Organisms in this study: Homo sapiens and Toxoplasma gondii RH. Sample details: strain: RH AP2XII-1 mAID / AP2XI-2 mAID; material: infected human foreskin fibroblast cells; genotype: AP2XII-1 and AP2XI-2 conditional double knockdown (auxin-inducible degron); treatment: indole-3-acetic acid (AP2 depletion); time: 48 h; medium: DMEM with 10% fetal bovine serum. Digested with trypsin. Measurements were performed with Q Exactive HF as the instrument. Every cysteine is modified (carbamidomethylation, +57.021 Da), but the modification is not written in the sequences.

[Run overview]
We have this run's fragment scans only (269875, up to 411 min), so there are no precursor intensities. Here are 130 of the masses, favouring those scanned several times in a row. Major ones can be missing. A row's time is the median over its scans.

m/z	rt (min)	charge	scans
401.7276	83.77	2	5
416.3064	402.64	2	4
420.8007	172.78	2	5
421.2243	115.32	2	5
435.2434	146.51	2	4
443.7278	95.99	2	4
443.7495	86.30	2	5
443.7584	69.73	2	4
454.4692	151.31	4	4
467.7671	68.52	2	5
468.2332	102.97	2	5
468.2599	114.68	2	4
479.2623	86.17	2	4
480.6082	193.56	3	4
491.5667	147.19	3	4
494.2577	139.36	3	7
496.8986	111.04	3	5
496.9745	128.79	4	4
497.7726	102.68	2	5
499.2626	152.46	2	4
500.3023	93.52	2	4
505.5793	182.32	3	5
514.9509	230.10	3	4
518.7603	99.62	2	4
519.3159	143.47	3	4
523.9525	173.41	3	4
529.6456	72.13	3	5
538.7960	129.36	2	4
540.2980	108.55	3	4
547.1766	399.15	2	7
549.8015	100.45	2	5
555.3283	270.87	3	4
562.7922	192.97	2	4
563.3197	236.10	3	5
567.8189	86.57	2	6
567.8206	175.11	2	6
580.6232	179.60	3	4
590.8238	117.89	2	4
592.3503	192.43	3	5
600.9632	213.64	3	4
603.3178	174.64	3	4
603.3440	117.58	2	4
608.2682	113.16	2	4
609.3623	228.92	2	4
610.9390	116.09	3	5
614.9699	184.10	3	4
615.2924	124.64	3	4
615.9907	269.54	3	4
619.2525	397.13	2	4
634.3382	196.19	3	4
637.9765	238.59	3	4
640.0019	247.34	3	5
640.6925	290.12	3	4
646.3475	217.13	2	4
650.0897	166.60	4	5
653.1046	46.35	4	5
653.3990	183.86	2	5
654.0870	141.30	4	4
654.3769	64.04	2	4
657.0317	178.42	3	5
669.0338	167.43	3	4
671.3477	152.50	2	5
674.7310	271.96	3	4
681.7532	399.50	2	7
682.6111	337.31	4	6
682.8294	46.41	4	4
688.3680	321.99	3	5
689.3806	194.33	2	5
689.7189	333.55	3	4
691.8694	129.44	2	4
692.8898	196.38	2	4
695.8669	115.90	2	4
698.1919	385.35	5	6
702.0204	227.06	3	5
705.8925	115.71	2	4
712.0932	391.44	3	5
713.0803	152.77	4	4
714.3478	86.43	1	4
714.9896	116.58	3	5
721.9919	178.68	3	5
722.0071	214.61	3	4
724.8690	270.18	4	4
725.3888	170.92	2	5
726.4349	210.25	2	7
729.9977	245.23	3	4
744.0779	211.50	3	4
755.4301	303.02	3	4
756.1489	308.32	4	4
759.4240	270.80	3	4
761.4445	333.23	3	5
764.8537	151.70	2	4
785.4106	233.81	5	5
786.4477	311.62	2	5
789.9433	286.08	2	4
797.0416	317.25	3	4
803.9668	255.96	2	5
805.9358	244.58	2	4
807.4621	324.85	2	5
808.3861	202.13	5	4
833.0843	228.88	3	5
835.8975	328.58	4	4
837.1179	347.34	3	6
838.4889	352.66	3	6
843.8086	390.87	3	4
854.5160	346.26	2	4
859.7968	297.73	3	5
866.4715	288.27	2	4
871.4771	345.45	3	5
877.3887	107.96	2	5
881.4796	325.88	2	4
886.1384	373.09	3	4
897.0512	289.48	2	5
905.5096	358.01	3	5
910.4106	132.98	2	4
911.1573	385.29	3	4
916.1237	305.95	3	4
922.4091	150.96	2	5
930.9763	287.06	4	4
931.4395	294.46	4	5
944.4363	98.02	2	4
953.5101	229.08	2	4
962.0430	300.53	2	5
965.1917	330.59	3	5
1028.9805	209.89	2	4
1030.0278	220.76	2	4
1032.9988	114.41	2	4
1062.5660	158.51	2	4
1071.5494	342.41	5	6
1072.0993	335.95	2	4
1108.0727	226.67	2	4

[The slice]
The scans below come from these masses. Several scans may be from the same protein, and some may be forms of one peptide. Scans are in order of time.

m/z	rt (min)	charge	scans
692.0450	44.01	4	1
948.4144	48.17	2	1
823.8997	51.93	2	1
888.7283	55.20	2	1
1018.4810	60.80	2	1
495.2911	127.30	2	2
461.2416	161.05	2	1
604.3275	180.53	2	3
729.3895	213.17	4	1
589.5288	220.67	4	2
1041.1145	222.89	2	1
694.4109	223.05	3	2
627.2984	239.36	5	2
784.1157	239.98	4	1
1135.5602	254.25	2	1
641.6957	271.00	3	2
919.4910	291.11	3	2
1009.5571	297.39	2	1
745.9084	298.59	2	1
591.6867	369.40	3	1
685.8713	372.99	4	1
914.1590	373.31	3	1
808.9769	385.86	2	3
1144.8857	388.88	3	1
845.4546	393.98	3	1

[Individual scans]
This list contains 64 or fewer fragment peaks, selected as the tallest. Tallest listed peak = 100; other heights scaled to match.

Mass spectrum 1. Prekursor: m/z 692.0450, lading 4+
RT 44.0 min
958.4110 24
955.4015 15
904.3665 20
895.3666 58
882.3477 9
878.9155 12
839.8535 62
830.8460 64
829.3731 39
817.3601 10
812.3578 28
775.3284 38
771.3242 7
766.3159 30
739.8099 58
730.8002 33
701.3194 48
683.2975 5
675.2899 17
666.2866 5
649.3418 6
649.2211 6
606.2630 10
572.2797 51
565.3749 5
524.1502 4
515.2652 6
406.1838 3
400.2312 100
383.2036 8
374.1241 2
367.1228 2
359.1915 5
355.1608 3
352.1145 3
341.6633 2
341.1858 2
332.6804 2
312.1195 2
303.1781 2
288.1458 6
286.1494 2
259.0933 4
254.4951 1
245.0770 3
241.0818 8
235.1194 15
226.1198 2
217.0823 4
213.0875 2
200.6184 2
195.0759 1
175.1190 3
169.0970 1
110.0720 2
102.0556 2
Peak identities: {"175.1190": "y1", "303.1781": "y2", "400.2312": "y3", "200.6184": "y3^2", "572.2797": "y5", "701.3194": "y6", "829.3731": "y7", "235.1194": "b2", "675.2899": "b12^2", "739.8099": "b13^2", "775.3284": "b14^2", "839.8535": "b15^2", "904.3665": "b16^2", "286.1494": "y2-NH3", "383.2036": "y3-NH3", "812.3578": "y7-NH3", "406.1838": "y7-H2O^2", "288.1458": "b3-H2O", "666.2866": "b12-H2O^2", "730.8002": "b13-H2O^2", "766.3159": "b14-H2O^2", "830.8460": "b15-H2O^2", "895.3666": "b16-H2O^2", "169.0970": "internal PA", "213.0875": "internal DP", "217.0823": "internal ED-CO", "226.1198": "internal PQ", "241.0818": "internal EE-H2O", "245.0770": "internal ED", "259.0933": "internal EE", "355.1608": "internal PAAD", "102.0556": "imm E", "110.0720": "imm H"}
ID: HPAADAEEDRQEEAEEEQEGDPQR (very high)

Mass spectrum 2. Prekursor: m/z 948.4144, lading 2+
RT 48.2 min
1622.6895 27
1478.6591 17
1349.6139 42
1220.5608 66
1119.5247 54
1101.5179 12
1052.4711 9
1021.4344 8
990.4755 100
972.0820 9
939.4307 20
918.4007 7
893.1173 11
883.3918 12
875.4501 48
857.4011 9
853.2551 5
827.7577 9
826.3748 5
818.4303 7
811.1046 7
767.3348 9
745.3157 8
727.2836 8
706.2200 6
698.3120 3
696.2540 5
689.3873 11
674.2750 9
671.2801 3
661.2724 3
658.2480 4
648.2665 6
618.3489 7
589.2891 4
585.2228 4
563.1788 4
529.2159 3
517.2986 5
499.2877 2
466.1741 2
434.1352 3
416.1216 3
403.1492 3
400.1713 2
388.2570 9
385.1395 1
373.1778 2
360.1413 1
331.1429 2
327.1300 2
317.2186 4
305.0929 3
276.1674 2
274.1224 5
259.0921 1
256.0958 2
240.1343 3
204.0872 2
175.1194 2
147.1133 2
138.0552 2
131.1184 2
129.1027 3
Peak identities: {"147.1133": "y1", "317.2186": "y3", "388.2570": "y4", "517.2986": "y5", "618.3489": "y6", "689.3873": "y7", "818.4303": "y8", "875.4501": "y9", "990.4755": "y10", "1119.5247": "y11", "1220.5608": "y12", "1349.6139": "y13", "1478.6591": "y14", "1622.6895": "y16", "274.1224": "b2", "331.1429": "b3", "129.1027": "y1-H2O", "499.2877": "y5-H2O", "1101.5179": "y11-H2O", "400.1713": "b4-H2O", "529.2159": "b5-H2O", "658.2480": "b6-H2O", "259.0921": "internal EE", "305.0929": "internal CGS", "360.1413": "internal EET", "403.1492": "internal GSEE", "434.1352": "internal CGSE"}
ID: LCGSEETEN(+0.98)GEATEAAVK (very high)

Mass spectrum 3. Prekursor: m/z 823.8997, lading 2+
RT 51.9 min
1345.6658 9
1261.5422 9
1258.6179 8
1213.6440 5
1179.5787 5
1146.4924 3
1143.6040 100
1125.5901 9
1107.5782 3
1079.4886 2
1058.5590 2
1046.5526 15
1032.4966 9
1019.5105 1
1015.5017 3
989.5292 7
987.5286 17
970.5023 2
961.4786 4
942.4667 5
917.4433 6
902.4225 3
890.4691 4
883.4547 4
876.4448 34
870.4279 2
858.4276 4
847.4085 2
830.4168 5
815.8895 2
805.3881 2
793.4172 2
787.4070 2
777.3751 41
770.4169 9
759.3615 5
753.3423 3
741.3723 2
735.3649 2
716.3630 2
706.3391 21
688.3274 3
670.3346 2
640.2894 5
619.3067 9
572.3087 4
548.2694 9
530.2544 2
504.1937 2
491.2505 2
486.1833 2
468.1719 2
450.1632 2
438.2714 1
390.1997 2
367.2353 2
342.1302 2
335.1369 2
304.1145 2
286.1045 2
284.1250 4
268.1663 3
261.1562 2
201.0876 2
Peak identities: {"261.1562": "y3", "390.1997": "y4", "491.2505": "y5", "548.2694": "y6", "619.3067": "y7", "706.3391": "y8", "777.3751": "y9", "876.4448": "y10", "989.5292": "y11", "1046.5526": "y12", "1143.6040": "y13", "572.3087": "y13^2", "1345.6658": "y15", "201.0876": "b2", "504.1937": "b5", "870.4279": "b9", "530.2544": "y6-H2O", "688.3274": "y8-H2O", "858.4276": "y10-H2O", "1125.5901": "y13-H2O", "284.1250": "b3-H2O", "486.1833": "b5-H2O", "753.3423": "b8-H2O", "268.1663": "internal PGL", "286.1045": "internal TSD-H2O", "304.1145": "internal TSD", "367.2353": "internal PGLV", "438.2714": "internal PGLVA"}
ID: EATSDPGLVASAGTEGGK (very high)

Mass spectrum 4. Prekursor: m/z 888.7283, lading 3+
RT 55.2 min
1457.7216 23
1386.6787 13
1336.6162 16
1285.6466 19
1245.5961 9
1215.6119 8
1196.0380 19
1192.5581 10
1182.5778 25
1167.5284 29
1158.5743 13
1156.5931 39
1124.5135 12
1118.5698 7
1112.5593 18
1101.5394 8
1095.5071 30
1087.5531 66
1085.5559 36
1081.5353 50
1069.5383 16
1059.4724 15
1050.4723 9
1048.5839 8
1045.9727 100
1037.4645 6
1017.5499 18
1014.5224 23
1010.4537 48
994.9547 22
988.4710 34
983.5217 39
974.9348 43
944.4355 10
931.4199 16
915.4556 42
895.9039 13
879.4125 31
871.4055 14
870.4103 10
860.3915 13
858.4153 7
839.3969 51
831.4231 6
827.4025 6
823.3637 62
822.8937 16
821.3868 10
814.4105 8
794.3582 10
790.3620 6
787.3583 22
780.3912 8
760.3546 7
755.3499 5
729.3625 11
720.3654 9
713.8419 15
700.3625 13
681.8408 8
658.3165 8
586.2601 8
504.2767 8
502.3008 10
Relative to scan 2, this peptide measures about 768.35 Da heavier. Moved by the same mass: that scan's y1 to 915.4556 (y7 here), y3 to 1085.5559 (y9 here), y4 to 1156.5931 (y10 here), y5 to 1285.6466 (y11 here), y6 to 1386.6787 (y12 here).
Peak identities: {"658.3165": "y5", "787.3583": "y6", "915.4556": "y7", "1014.5224": "y8", "1085.5559": "y9", "1156.5931": "y10", "1285.6466": "y11", "1386.6787": "y12", "1457.7216": "y13", "729.3625": "y13^2", "944.4355": "y17^2", "994.9547": "y18^2", "1059.4724": "y19^2", "1167.5284": "y21^2", "1196.0380": "y22^2", "720.3654": "y13-H2O^2", "871.4055": "y16-NH3^2", "1050.4723": "y19-H2O^2"}
ID: LCGSEETEN(+0.98)GEATEAAVKEEEQPR (low)

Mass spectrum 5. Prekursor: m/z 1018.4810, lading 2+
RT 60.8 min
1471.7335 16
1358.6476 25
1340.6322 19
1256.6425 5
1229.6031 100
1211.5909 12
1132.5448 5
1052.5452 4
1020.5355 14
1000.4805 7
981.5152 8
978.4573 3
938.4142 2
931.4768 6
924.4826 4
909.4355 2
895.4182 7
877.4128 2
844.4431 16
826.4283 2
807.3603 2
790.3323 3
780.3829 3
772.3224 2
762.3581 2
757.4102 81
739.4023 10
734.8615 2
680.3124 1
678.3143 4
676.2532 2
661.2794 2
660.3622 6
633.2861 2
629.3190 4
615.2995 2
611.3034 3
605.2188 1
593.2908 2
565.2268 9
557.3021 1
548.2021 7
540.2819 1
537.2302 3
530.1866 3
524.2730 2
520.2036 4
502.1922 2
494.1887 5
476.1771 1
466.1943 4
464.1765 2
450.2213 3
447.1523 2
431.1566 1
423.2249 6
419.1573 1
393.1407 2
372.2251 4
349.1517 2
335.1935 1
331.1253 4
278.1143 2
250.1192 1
Peak identities: {"335.1935": "y3", "450.2213": "y4", "660.3622": "y6", "757.4102": "y7", "844.4431": "y8", "931.4768": "y9", "1132.5448": "y11", "1229.6031": "y12", "615.2995": "y12^2", "1358.6476": "y13", "1471.7335": "y14", "331.1253": "b3", "494.1887": "b4", "565.2268": "b5", "678.3143": "b6", "807.3603": "b7", "739.4023": "y7-H2O", "826.4283": "y8-H2O", "1211.5909": "y12-H2O", "1340.6322": "y13-H2O", "476.1771": "b4-H2O", "548.2021": "b5-NH3", "661.2794": "b6-NH3", "790.3323": "b7-NH3", "466.1943": "a4", "537.2302": "a5", "250.1192": "internal NY-CO", "278.1143": "internal NY", "349.1517": "internal NYA", "393.1407": "internal DNY", "423.2249": "internal PPID", "464.1765": "internal DNYA", "524.2730": "internal PPIDT", "611.3034": "internal PPIDTS"}
ID: TDNYAIEPNSSSPPIDTSK (very high)

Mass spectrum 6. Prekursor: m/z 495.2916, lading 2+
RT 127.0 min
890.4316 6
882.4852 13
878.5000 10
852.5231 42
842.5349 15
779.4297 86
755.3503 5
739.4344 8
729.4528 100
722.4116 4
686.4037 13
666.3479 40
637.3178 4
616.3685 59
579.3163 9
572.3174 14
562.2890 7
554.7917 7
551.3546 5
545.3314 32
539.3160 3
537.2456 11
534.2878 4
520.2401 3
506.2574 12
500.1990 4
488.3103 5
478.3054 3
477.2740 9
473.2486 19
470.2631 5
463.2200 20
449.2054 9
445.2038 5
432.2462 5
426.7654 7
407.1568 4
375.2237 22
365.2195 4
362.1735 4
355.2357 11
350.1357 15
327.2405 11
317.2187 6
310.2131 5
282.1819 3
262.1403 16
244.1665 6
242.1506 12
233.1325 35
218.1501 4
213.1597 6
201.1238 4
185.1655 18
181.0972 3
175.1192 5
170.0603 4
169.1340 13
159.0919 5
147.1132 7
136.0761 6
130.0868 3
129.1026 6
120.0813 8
Peak identities: {"147.1132": "y1", "262.1403": "y2", "375.2237": "y3", "488.3103": "y4", "545.3314": "y5", "616.3685": "y6", "729.4528": "y7", "842.5349": "y8", "129.1026": "y1-H2O", "130.0868": "y1-NH3", "310.2131": "b3-CH4SO", "551.3546": "b6-CH4SO", "233.1325": "a2", "242.1506": "internal LAG", "355.2357": "internal ILAG"}
ID: M(+15.99)ILAGLLDK (very high)

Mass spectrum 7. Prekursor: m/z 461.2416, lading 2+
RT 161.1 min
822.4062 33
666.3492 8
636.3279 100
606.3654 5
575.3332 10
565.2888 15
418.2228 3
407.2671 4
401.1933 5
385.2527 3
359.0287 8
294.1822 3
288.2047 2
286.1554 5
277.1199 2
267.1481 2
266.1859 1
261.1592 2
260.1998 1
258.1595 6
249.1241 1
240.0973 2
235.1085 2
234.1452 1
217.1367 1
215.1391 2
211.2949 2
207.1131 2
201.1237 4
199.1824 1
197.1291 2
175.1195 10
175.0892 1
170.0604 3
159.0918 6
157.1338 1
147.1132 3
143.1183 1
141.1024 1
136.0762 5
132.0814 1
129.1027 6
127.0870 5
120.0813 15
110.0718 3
Peak identities: {"175.1195": "y1", "418.2228": "y3", "565.2888": "y4", "636.3279": "y5", "822.4062": "y6", "286.1554": "b2", "401.1933": "y3-NH3", "258.1595": "a2", "120.0813": "imm F", "159.0918": "imm W"}
ID: VWAFWGR (very high)

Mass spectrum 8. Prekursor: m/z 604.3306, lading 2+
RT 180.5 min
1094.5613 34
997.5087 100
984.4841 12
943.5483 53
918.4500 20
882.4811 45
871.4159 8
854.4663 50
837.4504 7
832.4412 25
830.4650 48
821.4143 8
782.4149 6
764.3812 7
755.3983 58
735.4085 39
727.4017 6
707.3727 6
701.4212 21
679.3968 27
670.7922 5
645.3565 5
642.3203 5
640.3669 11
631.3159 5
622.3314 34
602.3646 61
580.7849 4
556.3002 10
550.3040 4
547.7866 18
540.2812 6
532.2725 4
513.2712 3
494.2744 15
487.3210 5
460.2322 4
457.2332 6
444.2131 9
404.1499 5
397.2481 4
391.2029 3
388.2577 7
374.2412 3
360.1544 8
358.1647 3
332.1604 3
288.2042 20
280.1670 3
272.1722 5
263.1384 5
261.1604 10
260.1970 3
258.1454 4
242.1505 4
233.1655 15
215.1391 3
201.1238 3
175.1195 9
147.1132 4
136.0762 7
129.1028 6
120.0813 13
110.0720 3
Peak identities: {"175.1195": "y1", "494.2744": "y4", "622.3314": "y5", "735.4085": "y6", "882.4811": "y7", "997.5087": "y8", "1094.5613": "y9", "547.7866": "y9^2", "360.1544": "internal PDF", "120.0813": "imm F", "136.0762": "imm Y"}
ID: LPDFLQGVYR (very high)

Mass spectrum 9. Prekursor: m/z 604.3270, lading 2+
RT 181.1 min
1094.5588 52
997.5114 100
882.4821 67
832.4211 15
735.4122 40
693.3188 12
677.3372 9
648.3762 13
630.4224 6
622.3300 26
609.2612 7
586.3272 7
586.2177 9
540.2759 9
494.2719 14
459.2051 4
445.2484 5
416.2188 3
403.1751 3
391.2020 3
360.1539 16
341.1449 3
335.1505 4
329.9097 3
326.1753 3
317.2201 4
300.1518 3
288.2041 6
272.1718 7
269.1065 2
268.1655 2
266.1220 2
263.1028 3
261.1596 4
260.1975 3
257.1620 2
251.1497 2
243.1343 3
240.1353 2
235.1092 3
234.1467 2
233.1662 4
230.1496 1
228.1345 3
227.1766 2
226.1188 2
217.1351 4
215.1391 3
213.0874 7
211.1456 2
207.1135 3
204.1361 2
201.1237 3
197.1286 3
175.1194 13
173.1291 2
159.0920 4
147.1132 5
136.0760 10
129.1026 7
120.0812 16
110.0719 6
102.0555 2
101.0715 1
The same precursor as scan 8. The peaks in common include that scan's y1, y4, y5, y6, y7, y8 and y9.
Peak identities: {"175.1194": "y1", "494.2719": "y4", "622.3300": "y5", "735.4122": "y6", "882.4821": "y7", "997.5114": "y8", "1094.5588": "y9", "211.1456": "b2", "326.1753": "b3", "586.3272": "b5", "213.0874": "internal PD", "233.1662": "internal FL-CO", "235.1092": "internal DF-CO", "261.1596": "internal FL", "263.1028": "internal DF", "360.1539": "internal PDF", "101.0715": "imm Q", "120.0812": "imm F", "136.0760": "imm Y"}
ID: LPDFLQGVYR (very high)

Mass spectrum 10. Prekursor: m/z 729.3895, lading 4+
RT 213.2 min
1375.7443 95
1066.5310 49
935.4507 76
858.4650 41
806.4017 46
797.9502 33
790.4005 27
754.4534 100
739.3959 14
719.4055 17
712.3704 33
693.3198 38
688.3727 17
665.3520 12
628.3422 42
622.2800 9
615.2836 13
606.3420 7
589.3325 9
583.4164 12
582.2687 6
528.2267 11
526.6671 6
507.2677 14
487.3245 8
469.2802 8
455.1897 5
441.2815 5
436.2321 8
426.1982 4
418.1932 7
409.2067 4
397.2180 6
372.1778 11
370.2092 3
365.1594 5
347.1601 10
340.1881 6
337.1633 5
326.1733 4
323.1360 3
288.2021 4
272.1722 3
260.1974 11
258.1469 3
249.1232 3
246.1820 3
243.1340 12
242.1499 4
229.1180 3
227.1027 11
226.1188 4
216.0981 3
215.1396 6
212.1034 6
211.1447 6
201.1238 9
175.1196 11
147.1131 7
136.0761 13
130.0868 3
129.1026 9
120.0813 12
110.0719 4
Peak identities: {"147.1131": "y1", "260.1974": "y2", "583.4164": "y5", "754.4534": "y13^2", "797.9502": "y14^2", "628.3422": "y17^3", "622.2800": "b5", "693.3198": "b6", "347.1601": "b6^2", "806.4017": "b7", "935.4507": "b8", "129.1026": "y1-H2O", "130.0868": "y1-NH3", "201.1238": "internal ID-CO", "211.1447": "internal PI", "212.1034": "internal PN", "215.1396": "internal IE-CO", "227.1027": "internal EP", "229.1180": "internal ID", "243.1340": "internal IE", "340.1881": "internal IEP", "136.0761": "imm Y"}
ID: KTDNYAIEPNSSSPPIDTSKWPLLLK (high)

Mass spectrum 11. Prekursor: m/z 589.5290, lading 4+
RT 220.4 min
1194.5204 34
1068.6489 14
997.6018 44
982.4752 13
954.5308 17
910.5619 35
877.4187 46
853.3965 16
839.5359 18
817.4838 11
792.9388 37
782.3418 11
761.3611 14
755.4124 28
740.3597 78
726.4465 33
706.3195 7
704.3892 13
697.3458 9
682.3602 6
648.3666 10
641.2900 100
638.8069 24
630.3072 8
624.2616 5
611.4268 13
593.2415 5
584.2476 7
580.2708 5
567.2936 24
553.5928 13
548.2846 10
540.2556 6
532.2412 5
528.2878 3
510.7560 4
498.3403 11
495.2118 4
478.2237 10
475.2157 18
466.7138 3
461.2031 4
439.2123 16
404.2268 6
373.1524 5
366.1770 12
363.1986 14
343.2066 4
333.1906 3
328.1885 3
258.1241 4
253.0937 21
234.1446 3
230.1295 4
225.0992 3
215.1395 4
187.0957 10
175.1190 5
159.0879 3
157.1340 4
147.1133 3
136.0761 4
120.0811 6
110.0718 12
Peak identities: {"175.1190": "y1", "363.1986": "y3", "478.2237": "y4", "641.2900": "y5", "740.3597": "y6", "877.4187": "y7", "439.2123": "y7^2", "540.2556": "y9^2", "1194.5204": "y10", "761.3611": "y13^2", "553.5928": "y14^3", "253.0937": "b2", "366.1770": "b3", "697.3458": "b6", "475.2157": "b8^2", "638.8069": "b11^2", "461.2031": "y4-NH3", "624.2616": "y5-NH3", "548.2846": "b5-H2O", "225.0992": "a2", "328.1885": "internal DVL", "110.0718": "imm H", "136.0761": "imm Y"}
ID: DHLVTMHDVLDAMHVYDSTR (very high)

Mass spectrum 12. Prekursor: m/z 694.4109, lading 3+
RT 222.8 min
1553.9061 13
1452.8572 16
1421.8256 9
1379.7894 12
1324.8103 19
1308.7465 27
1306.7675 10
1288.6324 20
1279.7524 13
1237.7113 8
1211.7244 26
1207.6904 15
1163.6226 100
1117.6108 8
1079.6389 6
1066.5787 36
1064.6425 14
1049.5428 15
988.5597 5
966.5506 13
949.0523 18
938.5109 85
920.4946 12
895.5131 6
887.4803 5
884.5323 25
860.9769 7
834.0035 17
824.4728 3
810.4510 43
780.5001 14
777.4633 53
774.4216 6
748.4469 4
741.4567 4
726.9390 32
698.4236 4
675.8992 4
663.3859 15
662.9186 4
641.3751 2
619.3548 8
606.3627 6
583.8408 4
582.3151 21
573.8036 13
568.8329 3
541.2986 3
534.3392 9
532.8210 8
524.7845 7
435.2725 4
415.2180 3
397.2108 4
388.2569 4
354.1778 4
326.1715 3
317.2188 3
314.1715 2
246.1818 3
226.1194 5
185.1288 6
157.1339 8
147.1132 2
Peak identities: {"147.1132": "y1", "246.1818": "y2", "317.2188": "y3", "388.2569": "y4", "780.5001": "y8", "1211.7244": "y11", "606.3627": "y11^2", "1324.8103": "y12", "662.9186": "y12^2", "698.4236": "y13^2", "1452.8572": "y14", "726.9390": "y14^2", "1553.9061": "y15", "777.4633": "y15^2", "834.0035": "y16^2", "884.5323": "y17^2", "949.0523": "y18^2", "185.1288": "b2", "314.1715": "b3", "415.2180": "b4", "397.2108": "b4-H2O", "157.1339": "a2"}
ID: ALETLTGALFQRPPVVAAVK (very high)

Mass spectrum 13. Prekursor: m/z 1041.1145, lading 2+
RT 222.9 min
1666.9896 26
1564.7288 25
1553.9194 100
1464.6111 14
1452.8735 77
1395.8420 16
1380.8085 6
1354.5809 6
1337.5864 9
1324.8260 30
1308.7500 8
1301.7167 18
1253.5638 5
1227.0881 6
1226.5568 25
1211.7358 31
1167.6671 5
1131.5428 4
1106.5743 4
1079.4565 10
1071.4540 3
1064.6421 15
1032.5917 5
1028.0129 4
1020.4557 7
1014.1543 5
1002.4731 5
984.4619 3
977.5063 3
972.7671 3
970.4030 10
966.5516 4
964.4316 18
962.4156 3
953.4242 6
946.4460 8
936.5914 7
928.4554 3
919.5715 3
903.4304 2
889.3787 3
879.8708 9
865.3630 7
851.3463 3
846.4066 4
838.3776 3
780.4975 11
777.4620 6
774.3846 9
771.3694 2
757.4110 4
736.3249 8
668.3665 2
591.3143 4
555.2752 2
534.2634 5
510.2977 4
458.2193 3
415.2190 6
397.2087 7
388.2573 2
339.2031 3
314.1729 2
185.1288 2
The same neutral mass as scan 12, at another charge and at about the same time. Shared peaks include that scan's b4, y4, y8, y11, y12, y14, y15 and y15^2.
Peak identities: {"388.2573": "y4", "780.4975": "y8", "936.5914": "y9", "1064.6421": "y10", "1211.7358": "y11", "1324.8260": "y12", "1395.8420": "y13", "1452.8735": "y14", "1553.9194": "y15", "777.4620": "y15^2", "1666.9896": "y16", "185.1288": "b2", "314.1729": "b3", "415.2190": "b4", "757.4110": "b8", "1301.7167": "b12", "919.5715": "y9-NH3", "397.2087": "b4-H2O", "510.2977": "b5-H2O", "668.3665": "b7-H2O", "1032.5917": "prec-NH3^2"}
ID: ALETLTGALFQRPPVVAAVK (very high)

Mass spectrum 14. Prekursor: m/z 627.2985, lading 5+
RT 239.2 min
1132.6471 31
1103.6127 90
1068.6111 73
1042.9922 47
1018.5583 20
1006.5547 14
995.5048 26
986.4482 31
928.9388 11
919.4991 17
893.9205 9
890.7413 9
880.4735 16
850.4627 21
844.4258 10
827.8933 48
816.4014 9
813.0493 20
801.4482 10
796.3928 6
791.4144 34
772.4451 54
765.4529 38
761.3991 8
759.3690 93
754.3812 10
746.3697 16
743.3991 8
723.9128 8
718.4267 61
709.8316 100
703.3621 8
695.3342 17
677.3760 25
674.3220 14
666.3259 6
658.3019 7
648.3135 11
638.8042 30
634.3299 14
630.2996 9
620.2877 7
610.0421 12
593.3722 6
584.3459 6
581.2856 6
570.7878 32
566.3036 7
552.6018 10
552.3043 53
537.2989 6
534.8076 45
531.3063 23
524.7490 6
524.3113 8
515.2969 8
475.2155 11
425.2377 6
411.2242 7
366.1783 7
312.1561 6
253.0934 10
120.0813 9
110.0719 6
Compared with scan 11, the neutral mass is about 777.37 Da heavier. The peaks in common include that scan's b2, b3, b8^2 and b11^2. Moved by the same mass, divided by the ion's charge: scan 11's y7^2 to 827.8933 (y13^2 here), y9^2 to 928.9388 (y15^2 here).
Peak identities: {"796.3928": "y6", "570.7878": "y9^2", "709.8316": "y11^2", "759.3690": "y12^2", "827.8933": "y13^2", "928.9388": "y15^2", "986.4482": "y16^2", "1042.9922": "y17^2", "253.0934": "b2", "366.1783": "b3", "475.2155": "b8^2", "524.7490": "b9^2", "581.2856": "b10^2", "638.8042": "b11^2", "674.3220": "b12^2", "110.0719": "imm H"}
ID: DHLVTMHDVLDAMHVYDSTRDETYLR (very high)

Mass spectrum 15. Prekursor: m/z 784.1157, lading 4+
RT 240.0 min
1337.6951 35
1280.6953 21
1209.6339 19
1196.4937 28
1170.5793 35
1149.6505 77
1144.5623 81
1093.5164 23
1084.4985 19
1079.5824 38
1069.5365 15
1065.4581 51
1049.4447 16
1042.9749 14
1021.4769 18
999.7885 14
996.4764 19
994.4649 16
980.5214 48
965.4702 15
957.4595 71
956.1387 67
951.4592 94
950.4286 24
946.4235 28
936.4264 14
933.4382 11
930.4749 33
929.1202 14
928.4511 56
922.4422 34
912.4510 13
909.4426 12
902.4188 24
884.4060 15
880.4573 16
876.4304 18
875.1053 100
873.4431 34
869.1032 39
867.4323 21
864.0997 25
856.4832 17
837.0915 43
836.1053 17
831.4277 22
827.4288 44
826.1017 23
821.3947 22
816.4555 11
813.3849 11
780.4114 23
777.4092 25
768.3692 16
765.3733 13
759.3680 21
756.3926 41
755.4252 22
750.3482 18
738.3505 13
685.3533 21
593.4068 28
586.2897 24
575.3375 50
Peak identities: {"759.3680": "y12^2", "1042.9749": "y17^2", "750.3482": "y12-H2O^2", "884.4060": "y14-H2O^2"}
ID: DHLVTMHDVLDAMHVYDSTRDETYLR as its M+1 isotope (low); else MGVPFFSSLRCMVDLGPCWAGGLTAEM(+15.99)K (very low)

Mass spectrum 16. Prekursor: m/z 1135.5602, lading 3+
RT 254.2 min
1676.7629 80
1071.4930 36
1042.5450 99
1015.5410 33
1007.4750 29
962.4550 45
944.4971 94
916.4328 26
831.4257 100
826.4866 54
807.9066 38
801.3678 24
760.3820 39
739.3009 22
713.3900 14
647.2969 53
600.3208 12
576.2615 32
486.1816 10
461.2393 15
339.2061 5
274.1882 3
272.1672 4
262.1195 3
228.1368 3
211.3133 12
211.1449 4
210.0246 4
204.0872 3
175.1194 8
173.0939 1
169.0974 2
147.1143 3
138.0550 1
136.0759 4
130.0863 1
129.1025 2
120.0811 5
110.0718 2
Peak identities: {"147.1143": "y1", "461.2393": "y4", "576.2615": "y5", "647.2969": "y6", "760.3820": "y7", "831.4257": "y8", "944.4971": "y9", "1015.5410": "y10", "600.3208": "b5", "713.3900": "b6", "826.4866": "b7", "1042.5450": "b9", "807.9066": "b14^2", "129.1025": "y1-H2O", "130.0863": "y1-NH3"}
ID: SRVEQLLSETEDNLITDENSNALALADENAK as its M+2 isotope (very low); else SRVEQLLSETEDNLITDENSN(+0.98)ALALADENAK as its M+1 isotope (very low); else SRVEQLLSETEDNLITDEN(+0.98)SNALALADENAK as its M+1 isotope (very low)

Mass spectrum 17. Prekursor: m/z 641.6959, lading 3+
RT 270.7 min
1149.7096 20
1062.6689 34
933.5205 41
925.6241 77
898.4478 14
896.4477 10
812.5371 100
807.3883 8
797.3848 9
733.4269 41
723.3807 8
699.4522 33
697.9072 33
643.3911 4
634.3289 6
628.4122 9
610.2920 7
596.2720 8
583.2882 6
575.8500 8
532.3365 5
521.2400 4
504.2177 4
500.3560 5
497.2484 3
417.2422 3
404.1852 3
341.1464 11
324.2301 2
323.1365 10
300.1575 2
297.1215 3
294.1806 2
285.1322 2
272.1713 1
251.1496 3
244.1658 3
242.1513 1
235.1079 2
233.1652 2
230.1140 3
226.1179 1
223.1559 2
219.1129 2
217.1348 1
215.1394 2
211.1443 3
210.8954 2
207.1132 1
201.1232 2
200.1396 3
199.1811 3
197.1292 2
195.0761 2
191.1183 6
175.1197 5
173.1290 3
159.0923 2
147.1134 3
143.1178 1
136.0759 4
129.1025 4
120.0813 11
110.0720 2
Peak identities: {"175.1197": "y1", "500.3560": "y4", "628.4122": "y5", "699.4522": "y6", "812.5371": "y7", "925.6241": "y8", "1062.6689": "y9", "1149.7096": "y10", "697.9072": "y13^2", "733.4269": "y14^2", "341.1464": "b3-H2O", "223.1559": "internal HL-CO", "230.1140": "internal TQ", "242.1513": "internal QL", "251.1496": "internal HL", "110.0720": "imm H"}
ID: ETQVASSASHLLAQLLVR (very high)

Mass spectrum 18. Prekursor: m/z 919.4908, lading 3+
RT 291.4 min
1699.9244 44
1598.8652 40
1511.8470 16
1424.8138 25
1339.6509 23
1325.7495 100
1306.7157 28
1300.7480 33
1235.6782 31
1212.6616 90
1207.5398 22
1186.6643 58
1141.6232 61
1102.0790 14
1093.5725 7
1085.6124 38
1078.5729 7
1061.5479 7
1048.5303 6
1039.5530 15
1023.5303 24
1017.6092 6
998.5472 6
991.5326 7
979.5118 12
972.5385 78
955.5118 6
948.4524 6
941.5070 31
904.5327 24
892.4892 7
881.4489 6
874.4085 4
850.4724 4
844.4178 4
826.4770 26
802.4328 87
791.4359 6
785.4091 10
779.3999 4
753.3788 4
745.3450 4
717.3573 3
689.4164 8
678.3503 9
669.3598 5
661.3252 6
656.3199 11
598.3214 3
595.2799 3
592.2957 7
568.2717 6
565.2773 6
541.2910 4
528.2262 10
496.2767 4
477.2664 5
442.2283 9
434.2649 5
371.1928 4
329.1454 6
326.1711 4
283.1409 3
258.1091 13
Peak identities: {"434.2649": "y4", "689.4164": "y7", "826.4770": "y8", "941.5070": "y9", "1141.6232": "y11", "1212.6616": "y12", "1325.7495": "y13", "1424.8138": "y14", "1511.8470": "y15", "1598.8652": "y16", "1699.9244": "y17", "850.4724": "y17^2", "1023.5303": "y20^2", "258.1091": "b3", "371.1928": "b4", "442.2283": "b5", "598.3214": "y12-NH3^2", "791.4359": "y16-NH3^2", "991.5326": "y20-CH4SO^2", "892.4892": "b10-H2O"}
ID: GEAIALGVAQM(+15.99)TSSVIATVDHGVVSTVK (very high)

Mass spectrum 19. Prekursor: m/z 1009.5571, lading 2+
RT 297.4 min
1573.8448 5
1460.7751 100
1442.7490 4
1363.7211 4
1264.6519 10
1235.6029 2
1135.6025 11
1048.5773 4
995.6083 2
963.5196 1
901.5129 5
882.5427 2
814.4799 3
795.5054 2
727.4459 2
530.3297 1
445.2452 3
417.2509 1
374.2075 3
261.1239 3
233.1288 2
Peak identities: {"727.4459": "y7", "814.4799": "y8", "901.5129": "y9", "1048.5773": "y10", "1135.6025": "y11", "1264.6519": "y12", "1363.7211": "y13", "1460.7751": "y14", "1573.8448": "y15", "445.2452": "b4", "417.2509": "a4", "233.1288": "internal PY-CO", "261.1239": "internal PY", "374.2075": "internal LPY"}
ID: ALPYLPVESFSSPLSAALR (very high)

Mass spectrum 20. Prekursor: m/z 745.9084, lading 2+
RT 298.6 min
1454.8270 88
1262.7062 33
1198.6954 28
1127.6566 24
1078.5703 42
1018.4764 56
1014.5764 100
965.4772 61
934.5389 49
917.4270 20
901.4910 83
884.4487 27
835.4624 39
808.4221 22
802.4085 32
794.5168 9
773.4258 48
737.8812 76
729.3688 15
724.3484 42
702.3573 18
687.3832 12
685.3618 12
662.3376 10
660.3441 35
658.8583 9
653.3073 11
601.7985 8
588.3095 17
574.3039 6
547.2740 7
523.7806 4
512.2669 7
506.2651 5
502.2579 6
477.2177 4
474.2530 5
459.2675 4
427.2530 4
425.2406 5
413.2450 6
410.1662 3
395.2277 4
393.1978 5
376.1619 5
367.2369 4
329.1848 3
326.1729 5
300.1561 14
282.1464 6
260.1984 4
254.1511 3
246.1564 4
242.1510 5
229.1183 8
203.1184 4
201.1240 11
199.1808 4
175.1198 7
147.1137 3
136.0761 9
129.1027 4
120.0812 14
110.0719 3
Peak identities: {"175.1198": "y1", "506.2651": "y3", "653.3073": "y4", "724.3484": "y5", "965.4772": "y7", "1078.5703": "y8", "1262.7062": "y10", "229.1183": "b2", "300.1561": "b3", "413.2450": "b4", "376.1619": "y2-NH3", "660.3441": "y5-CH4SO", "773.4258": "y6-CH4SO", "901.4910": "y7-CH4SO", "1014.5764": "y8-CH4SO", "1127.6566": "y9-CH4SO", "1198.6954": "y10-CH4SO", "282.1464": "b3-H2O", "395.2277": "b4-H2O", "201.1240": "a2"}
ID: EVALLQLAM(+15.99)LW(+31.99)R (high)

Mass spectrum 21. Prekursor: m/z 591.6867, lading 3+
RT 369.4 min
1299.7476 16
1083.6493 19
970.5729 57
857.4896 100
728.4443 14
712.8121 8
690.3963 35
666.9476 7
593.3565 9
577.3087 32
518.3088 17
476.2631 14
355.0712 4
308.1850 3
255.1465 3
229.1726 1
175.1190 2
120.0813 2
Peak identities: {"175.1190": "y1", "476.2631": "y4", "577.3087": "y5", "690.3963": "y6", "518.3088": "b4", "308.1850": "b5^2", "728.4443": "b6", "857.4896": "b7", "970.5729": "b8", "1083.6493": "b9", "255.1465": "y2-NH3", "120.0813": "imm F"}
ID: RTIFPLELLLTGFPR (very high)

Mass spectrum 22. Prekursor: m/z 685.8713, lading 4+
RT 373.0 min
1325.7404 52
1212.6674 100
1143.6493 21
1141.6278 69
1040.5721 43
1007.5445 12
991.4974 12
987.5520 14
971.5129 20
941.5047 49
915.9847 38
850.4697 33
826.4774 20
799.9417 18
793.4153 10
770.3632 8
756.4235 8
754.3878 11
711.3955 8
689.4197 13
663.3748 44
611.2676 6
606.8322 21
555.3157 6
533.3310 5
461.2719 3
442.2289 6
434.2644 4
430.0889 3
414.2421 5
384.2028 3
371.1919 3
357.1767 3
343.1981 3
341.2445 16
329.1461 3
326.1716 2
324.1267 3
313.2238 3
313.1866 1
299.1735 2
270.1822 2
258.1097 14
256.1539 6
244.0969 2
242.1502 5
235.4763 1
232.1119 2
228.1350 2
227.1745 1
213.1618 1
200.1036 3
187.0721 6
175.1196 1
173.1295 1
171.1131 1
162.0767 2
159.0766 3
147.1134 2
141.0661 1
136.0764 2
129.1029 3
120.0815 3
Against scan 18, the neutral mass is about 15.99 Da lighter. Shared peaks include that scan's y4, y7, y8, y9, y11, y12, y13 and y17^2.
Peak identities: {"147.1134": "y1", "434.2644": "y4", "533.3310": "y5", "689.4197": "y7", "826.4774": "y8", "941.5047": "y9", "1040.5721": "y10", "1141.6278": "y11", "1212.6674": "y12", "606.8322": "y12^2", "1325.7404": "y13", "663.3748": "y13^2", "756.4235": "y15^2", "799.9417": "y16^2", "850.4697": "y17^2", "915.9847": "y18^2", "187.0721": "b2", "258.1097": "b3", "371.1919": "b4", "442.2289": "b5", "555.3157": "b6", "711.3955": "b8", "129.1029": "y1-H2O", "971.5129": "y19-NH3^2", "159.0766": "a2", "343.1981": "a4", "171.1131": "internal LG", "200.1036": "internal AQ", "213.1618": "internal VI", "228.1350": "internal GVA", "242.1502": "internal ALG", "270.1822": "internal LGV", "299.1735": "internal VAQ"}
ID: GEAIALGVAQMTSSVIATVDHGVVSTVK (very high)

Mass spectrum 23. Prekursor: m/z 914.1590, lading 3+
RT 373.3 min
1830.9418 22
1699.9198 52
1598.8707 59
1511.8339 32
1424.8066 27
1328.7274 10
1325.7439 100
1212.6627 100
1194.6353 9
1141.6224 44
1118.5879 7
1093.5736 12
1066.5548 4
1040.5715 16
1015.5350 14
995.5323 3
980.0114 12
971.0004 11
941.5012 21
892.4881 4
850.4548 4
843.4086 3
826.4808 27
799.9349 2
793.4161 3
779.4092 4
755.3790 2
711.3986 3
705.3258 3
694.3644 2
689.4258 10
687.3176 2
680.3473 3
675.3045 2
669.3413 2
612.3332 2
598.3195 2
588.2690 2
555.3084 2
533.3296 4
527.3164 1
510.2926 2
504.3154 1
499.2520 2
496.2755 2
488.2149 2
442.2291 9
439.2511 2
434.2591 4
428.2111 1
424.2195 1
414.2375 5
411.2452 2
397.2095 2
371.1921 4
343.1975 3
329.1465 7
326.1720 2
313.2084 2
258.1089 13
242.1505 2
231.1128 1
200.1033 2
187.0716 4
Same neutral mass as scan 22, at another charge and at about the same time. The peaks in common include scan 22's y8, y9, y10, y11, y12, y13, y16^2 and y17^2.
Peak identities: {"434.2591": "y4", "533.3296": "y5", "689.4258": "y7", "826.4808": "y8", "941.5012": "y9", "1040.5715": "y10", "1141.6224": "y11", "1212.6627": "y12", "1325.7439": "y13", "1424.8066": "y14", "1511.8339": "y15", "1598.8707": "y16", "799.9349": "y16^2", "1699.9198": "y17", "850.4548": "y17^2", "1830.9418": "y18", "980.0114": "y19^2", "1015.5350": "y20^2", "1093.5736": "y22^2", "187.0716": "b2", "258.1089": "b3", "371.1921": "b4", "442.2291": "b5", "555.3084": "b6", "612.3332": "b7", "711.3986": "b8", "1194.6353": "y12-H2O", "598.3195": "y12-NH3^2", "971.0004": "y19-H2O^2", "424.2195": "b5-H2O", "892.4881": "b10-H2O", "343.1975": "a4", "527.3164": "a6", "200.1033": "internal AQ", "242.1505": "internal ALG"}
ID: GEAIALGVAQMTSSVIATVDHGVVSTVK (very high)

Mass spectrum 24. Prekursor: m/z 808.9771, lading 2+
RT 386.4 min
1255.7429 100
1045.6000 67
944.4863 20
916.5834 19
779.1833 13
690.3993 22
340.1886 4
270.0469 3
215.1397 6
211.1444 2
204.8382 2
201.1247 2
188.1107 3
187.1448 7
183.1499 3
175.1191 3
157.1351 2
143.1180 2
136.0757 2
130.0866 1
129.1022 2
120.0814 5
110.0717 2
Peak identities: {"175.1191": "y1", "690.3993": "y6", "1045.6000": "y9", "1255.7429": "y11", "215.1397": "b2", "187.1448": "a2", "183.1499": "internal PL-CO", "211.1444": "internal PL", "340.1886": "internal PLE", "120.0814": "imm F"}
ID: TIFPLELLLTGFPR (high)

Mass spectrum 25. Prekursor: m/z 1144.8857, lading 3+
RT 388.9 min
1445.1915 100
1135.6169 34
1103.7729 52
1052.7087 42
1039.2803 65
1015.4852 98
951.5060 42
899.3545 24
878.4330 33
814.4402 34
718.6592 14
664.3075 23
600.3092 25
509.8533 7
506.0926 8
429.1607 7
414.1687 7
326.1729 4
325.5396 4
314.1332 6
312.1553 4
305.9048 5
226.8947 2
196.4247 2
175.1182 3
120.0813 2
Peak identities: {"175.1182": "y1", "664.3075": "y6", "878.4330": "y8", "1015.4852": "y9", "600.3092": "y11^2", "814.4402": "y8-CH4SO", "1135.6169": "y11-CH4SO", "314.1332": "internal PTD", "429.1607": "internal PTDD", "120.0813": "imm F"}
ID: IDAGSTPSPTDDAAEMLETLFALAHTLPSM(+15.99)ASR (very low); else LDAGSTPSPTDDAAEMLETLFALAHTLPSM(+15.99)ASR (very low)

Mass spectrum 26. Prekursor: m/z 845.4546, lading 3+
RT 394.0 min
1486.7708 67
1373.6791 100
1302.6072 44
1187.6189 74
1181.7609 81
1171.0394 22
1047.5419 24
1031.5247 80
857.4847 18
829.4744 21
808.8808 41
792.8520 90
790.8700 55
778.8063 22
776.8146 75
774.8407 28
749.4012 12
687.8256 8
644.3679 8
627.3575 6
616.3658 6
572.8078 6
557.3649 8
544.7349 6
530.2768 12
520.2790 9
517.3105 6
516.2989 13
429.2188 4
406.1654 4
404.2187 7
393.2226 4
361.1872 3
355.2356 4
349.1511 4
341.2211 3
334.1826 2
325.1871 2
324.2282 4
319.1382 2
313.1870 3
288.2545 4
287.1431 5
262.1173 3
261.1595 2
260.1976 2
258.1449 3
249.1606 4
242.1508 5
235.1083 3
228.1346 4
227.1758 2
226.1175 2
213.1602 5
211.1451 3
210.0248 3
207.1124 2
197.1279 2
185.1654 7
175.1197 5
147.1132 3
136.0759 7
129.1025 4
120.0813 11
Peak identities: {"175.1197": "y1", "393.2226": "y3", "530.2768": "y4", "829.4744": "y7", "1031.5247": "y9", "1187.6189": "y11", "1373.6791": "y13", "1486.7708": "y14", "213.1602": "b2", "185.1654": "a2", "341.2211": "internal VQL", "349.1511": "internal YAN", "355.2356": "internal QLL", "361.1872": "internal NFV", "120.0813": "imm F", "136.0759": "imm Y"}
ID: VIYANFVQLLADGVSDSVLHFAR (high)

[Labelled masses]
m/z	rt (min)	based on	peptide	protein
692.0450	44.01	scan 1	HPAADAEEDRQEEAEEEQEGDPQR	CBF/Mak21 family protein (A0A7J6JXU1)
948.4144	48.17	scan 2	LCGSEETEN(+0.98)GEATEAAVK	Centromere/microtubule binding protein,putative (B9PZG9)
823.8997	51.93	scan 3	EATSDPGLVASAGTEGGK	Centromere/microtubule binding protein,putative (B9PZG9)
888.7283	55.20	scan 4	LCGSEETEN(+0.98)GEATEAAVKEEEQPR (uncertain)	Centromere/microtubule binding protein,putative (B9PZG9), if the peptide is right
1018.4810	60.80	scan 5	TDNYAIEPNSSSPPIDTSK	Centromere/microtubule binding protein,putative (B9PZG9)
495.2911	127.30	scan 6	M(+15.99)ILAGLLDK	Centromere/microtubule binding protein,putative (B9PZG9)
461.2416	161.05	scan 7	VWAFWGR	CBF/Mak21 family protein (A0A7J6JXU1)
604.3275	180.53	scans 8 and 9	LPDFLQGVYR	CBF/Mak21 family protein (A0A7J6JXU1)
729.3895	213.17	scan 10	KTDNYAIEPNSSSPPIDTSKWPLLLK	Centromere/microtubule binding protein,putative (B9PZG9)
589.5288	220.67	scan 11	DHLVTMHDVLDAMHVYDSTR	Centromere/microtubule binding protein,putative (B9PZG9)
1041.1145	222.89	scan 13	ALETLTGALFQRPPVVAAVK	Centromere/microtubule binding protein,putative (B9PZG9)
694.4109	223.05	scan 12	ALETLTGALFQRPPVVAAVK	Centromere/microtubule binding protein,putative (B9PZG9)
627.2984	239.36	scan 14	DHLVTMHDVLDAMHVYDSTRDETYLR	Centromere/microtubule binding protein,putative (B9PZG9)
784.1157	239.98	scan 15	DHLVTMHDVLDAMHVYDSTRDETYLR as its M+1 isotope (uncertain)	Centromere/microtubule binding protein,putative (B9PZG9), if the peptide is right
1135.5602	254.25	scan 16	SRVEQLLSETEDNLITDENSNALALADENAK as its M+2 isotope (uncertain)	CBF/Mak21 family protein (A0A7J6JXU1)
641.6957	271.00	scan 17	ETQVASSASHLLAQLLVR	CBF/Mak21 family protein (A0A7J6JXU1)
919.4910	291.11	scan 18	GEAIALGVAQM(+15.99)TSSVIATVDHGVVSTVK	Centromere/microtubule binding protein,putative (B9PZG9)
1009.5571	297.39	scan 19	ALPYLPVESFSSPLSAALR	CBF/Mak21 family protein (A0A7J6JXU1)
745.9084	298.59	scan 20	EVALLQLAM(+15.99)LW(+31.99)R	CBF/Mak21 family protein (A0A7J6JXU1)
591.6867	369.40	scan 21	RTIFPLELLLTGFPR	Centromere/microtubule binding protein,putative (B9PZG9)
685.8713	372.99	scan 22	GEAIALGVAQMTSSVIATVDHGVVSTVK	Centromere/microtubule binding protein,putative (B9PZG9)
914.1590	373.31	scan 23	GEAIALGVAQMTSSVIATVDHGVVSTVK	Centromere/microtubule binding protein,putative (B9PZG9)
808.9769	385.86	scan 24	TIFPLELLLTGFPR	Centromere/microtubule binding protein,putative (B9PZG9)
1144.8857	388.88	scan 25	IDAGSTPSPTDDAAEMLETLFALAHTLPSM(+15.99)ASR (only a guess)	CBF/Mak21 family protein (A0A7J6JXU1), if the peptide is right
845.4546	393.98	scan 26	VIYANFVQLLADGVSDSVLHFAR	CBF/Mak21 family protein (A0A7J6JXU1)

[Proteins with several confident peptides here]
- Scans 1, 7, 8, 9, 16, 17, 19, 20 and 26: 8 peptides of CBF/Mak21 family protein (TGRH88_053110, A0A7J6JXU1, Toxoplasma gondii). These scans cover residues 367-373, 409-420, 427-449, 481-498, 622-645, 687-696, 782-800 and 959-989 of its 1361 residues. Scan 25 may belong here too.
- Scans 2, 3, 5, 6, 10, 11, 12, 13, 14, 18, 21, 22, 23 and 24: 11 peptides of Centromere/microtubule binding protein,putative (BN1205_031650, B9PZG9, Toxoplasma gondii). These scans cover residues 3-20, 24-49, 164-183, 250-290, 332-359, 384-392 and 414-431 of its 505 residues. Scans 4 and 15 may belong here too.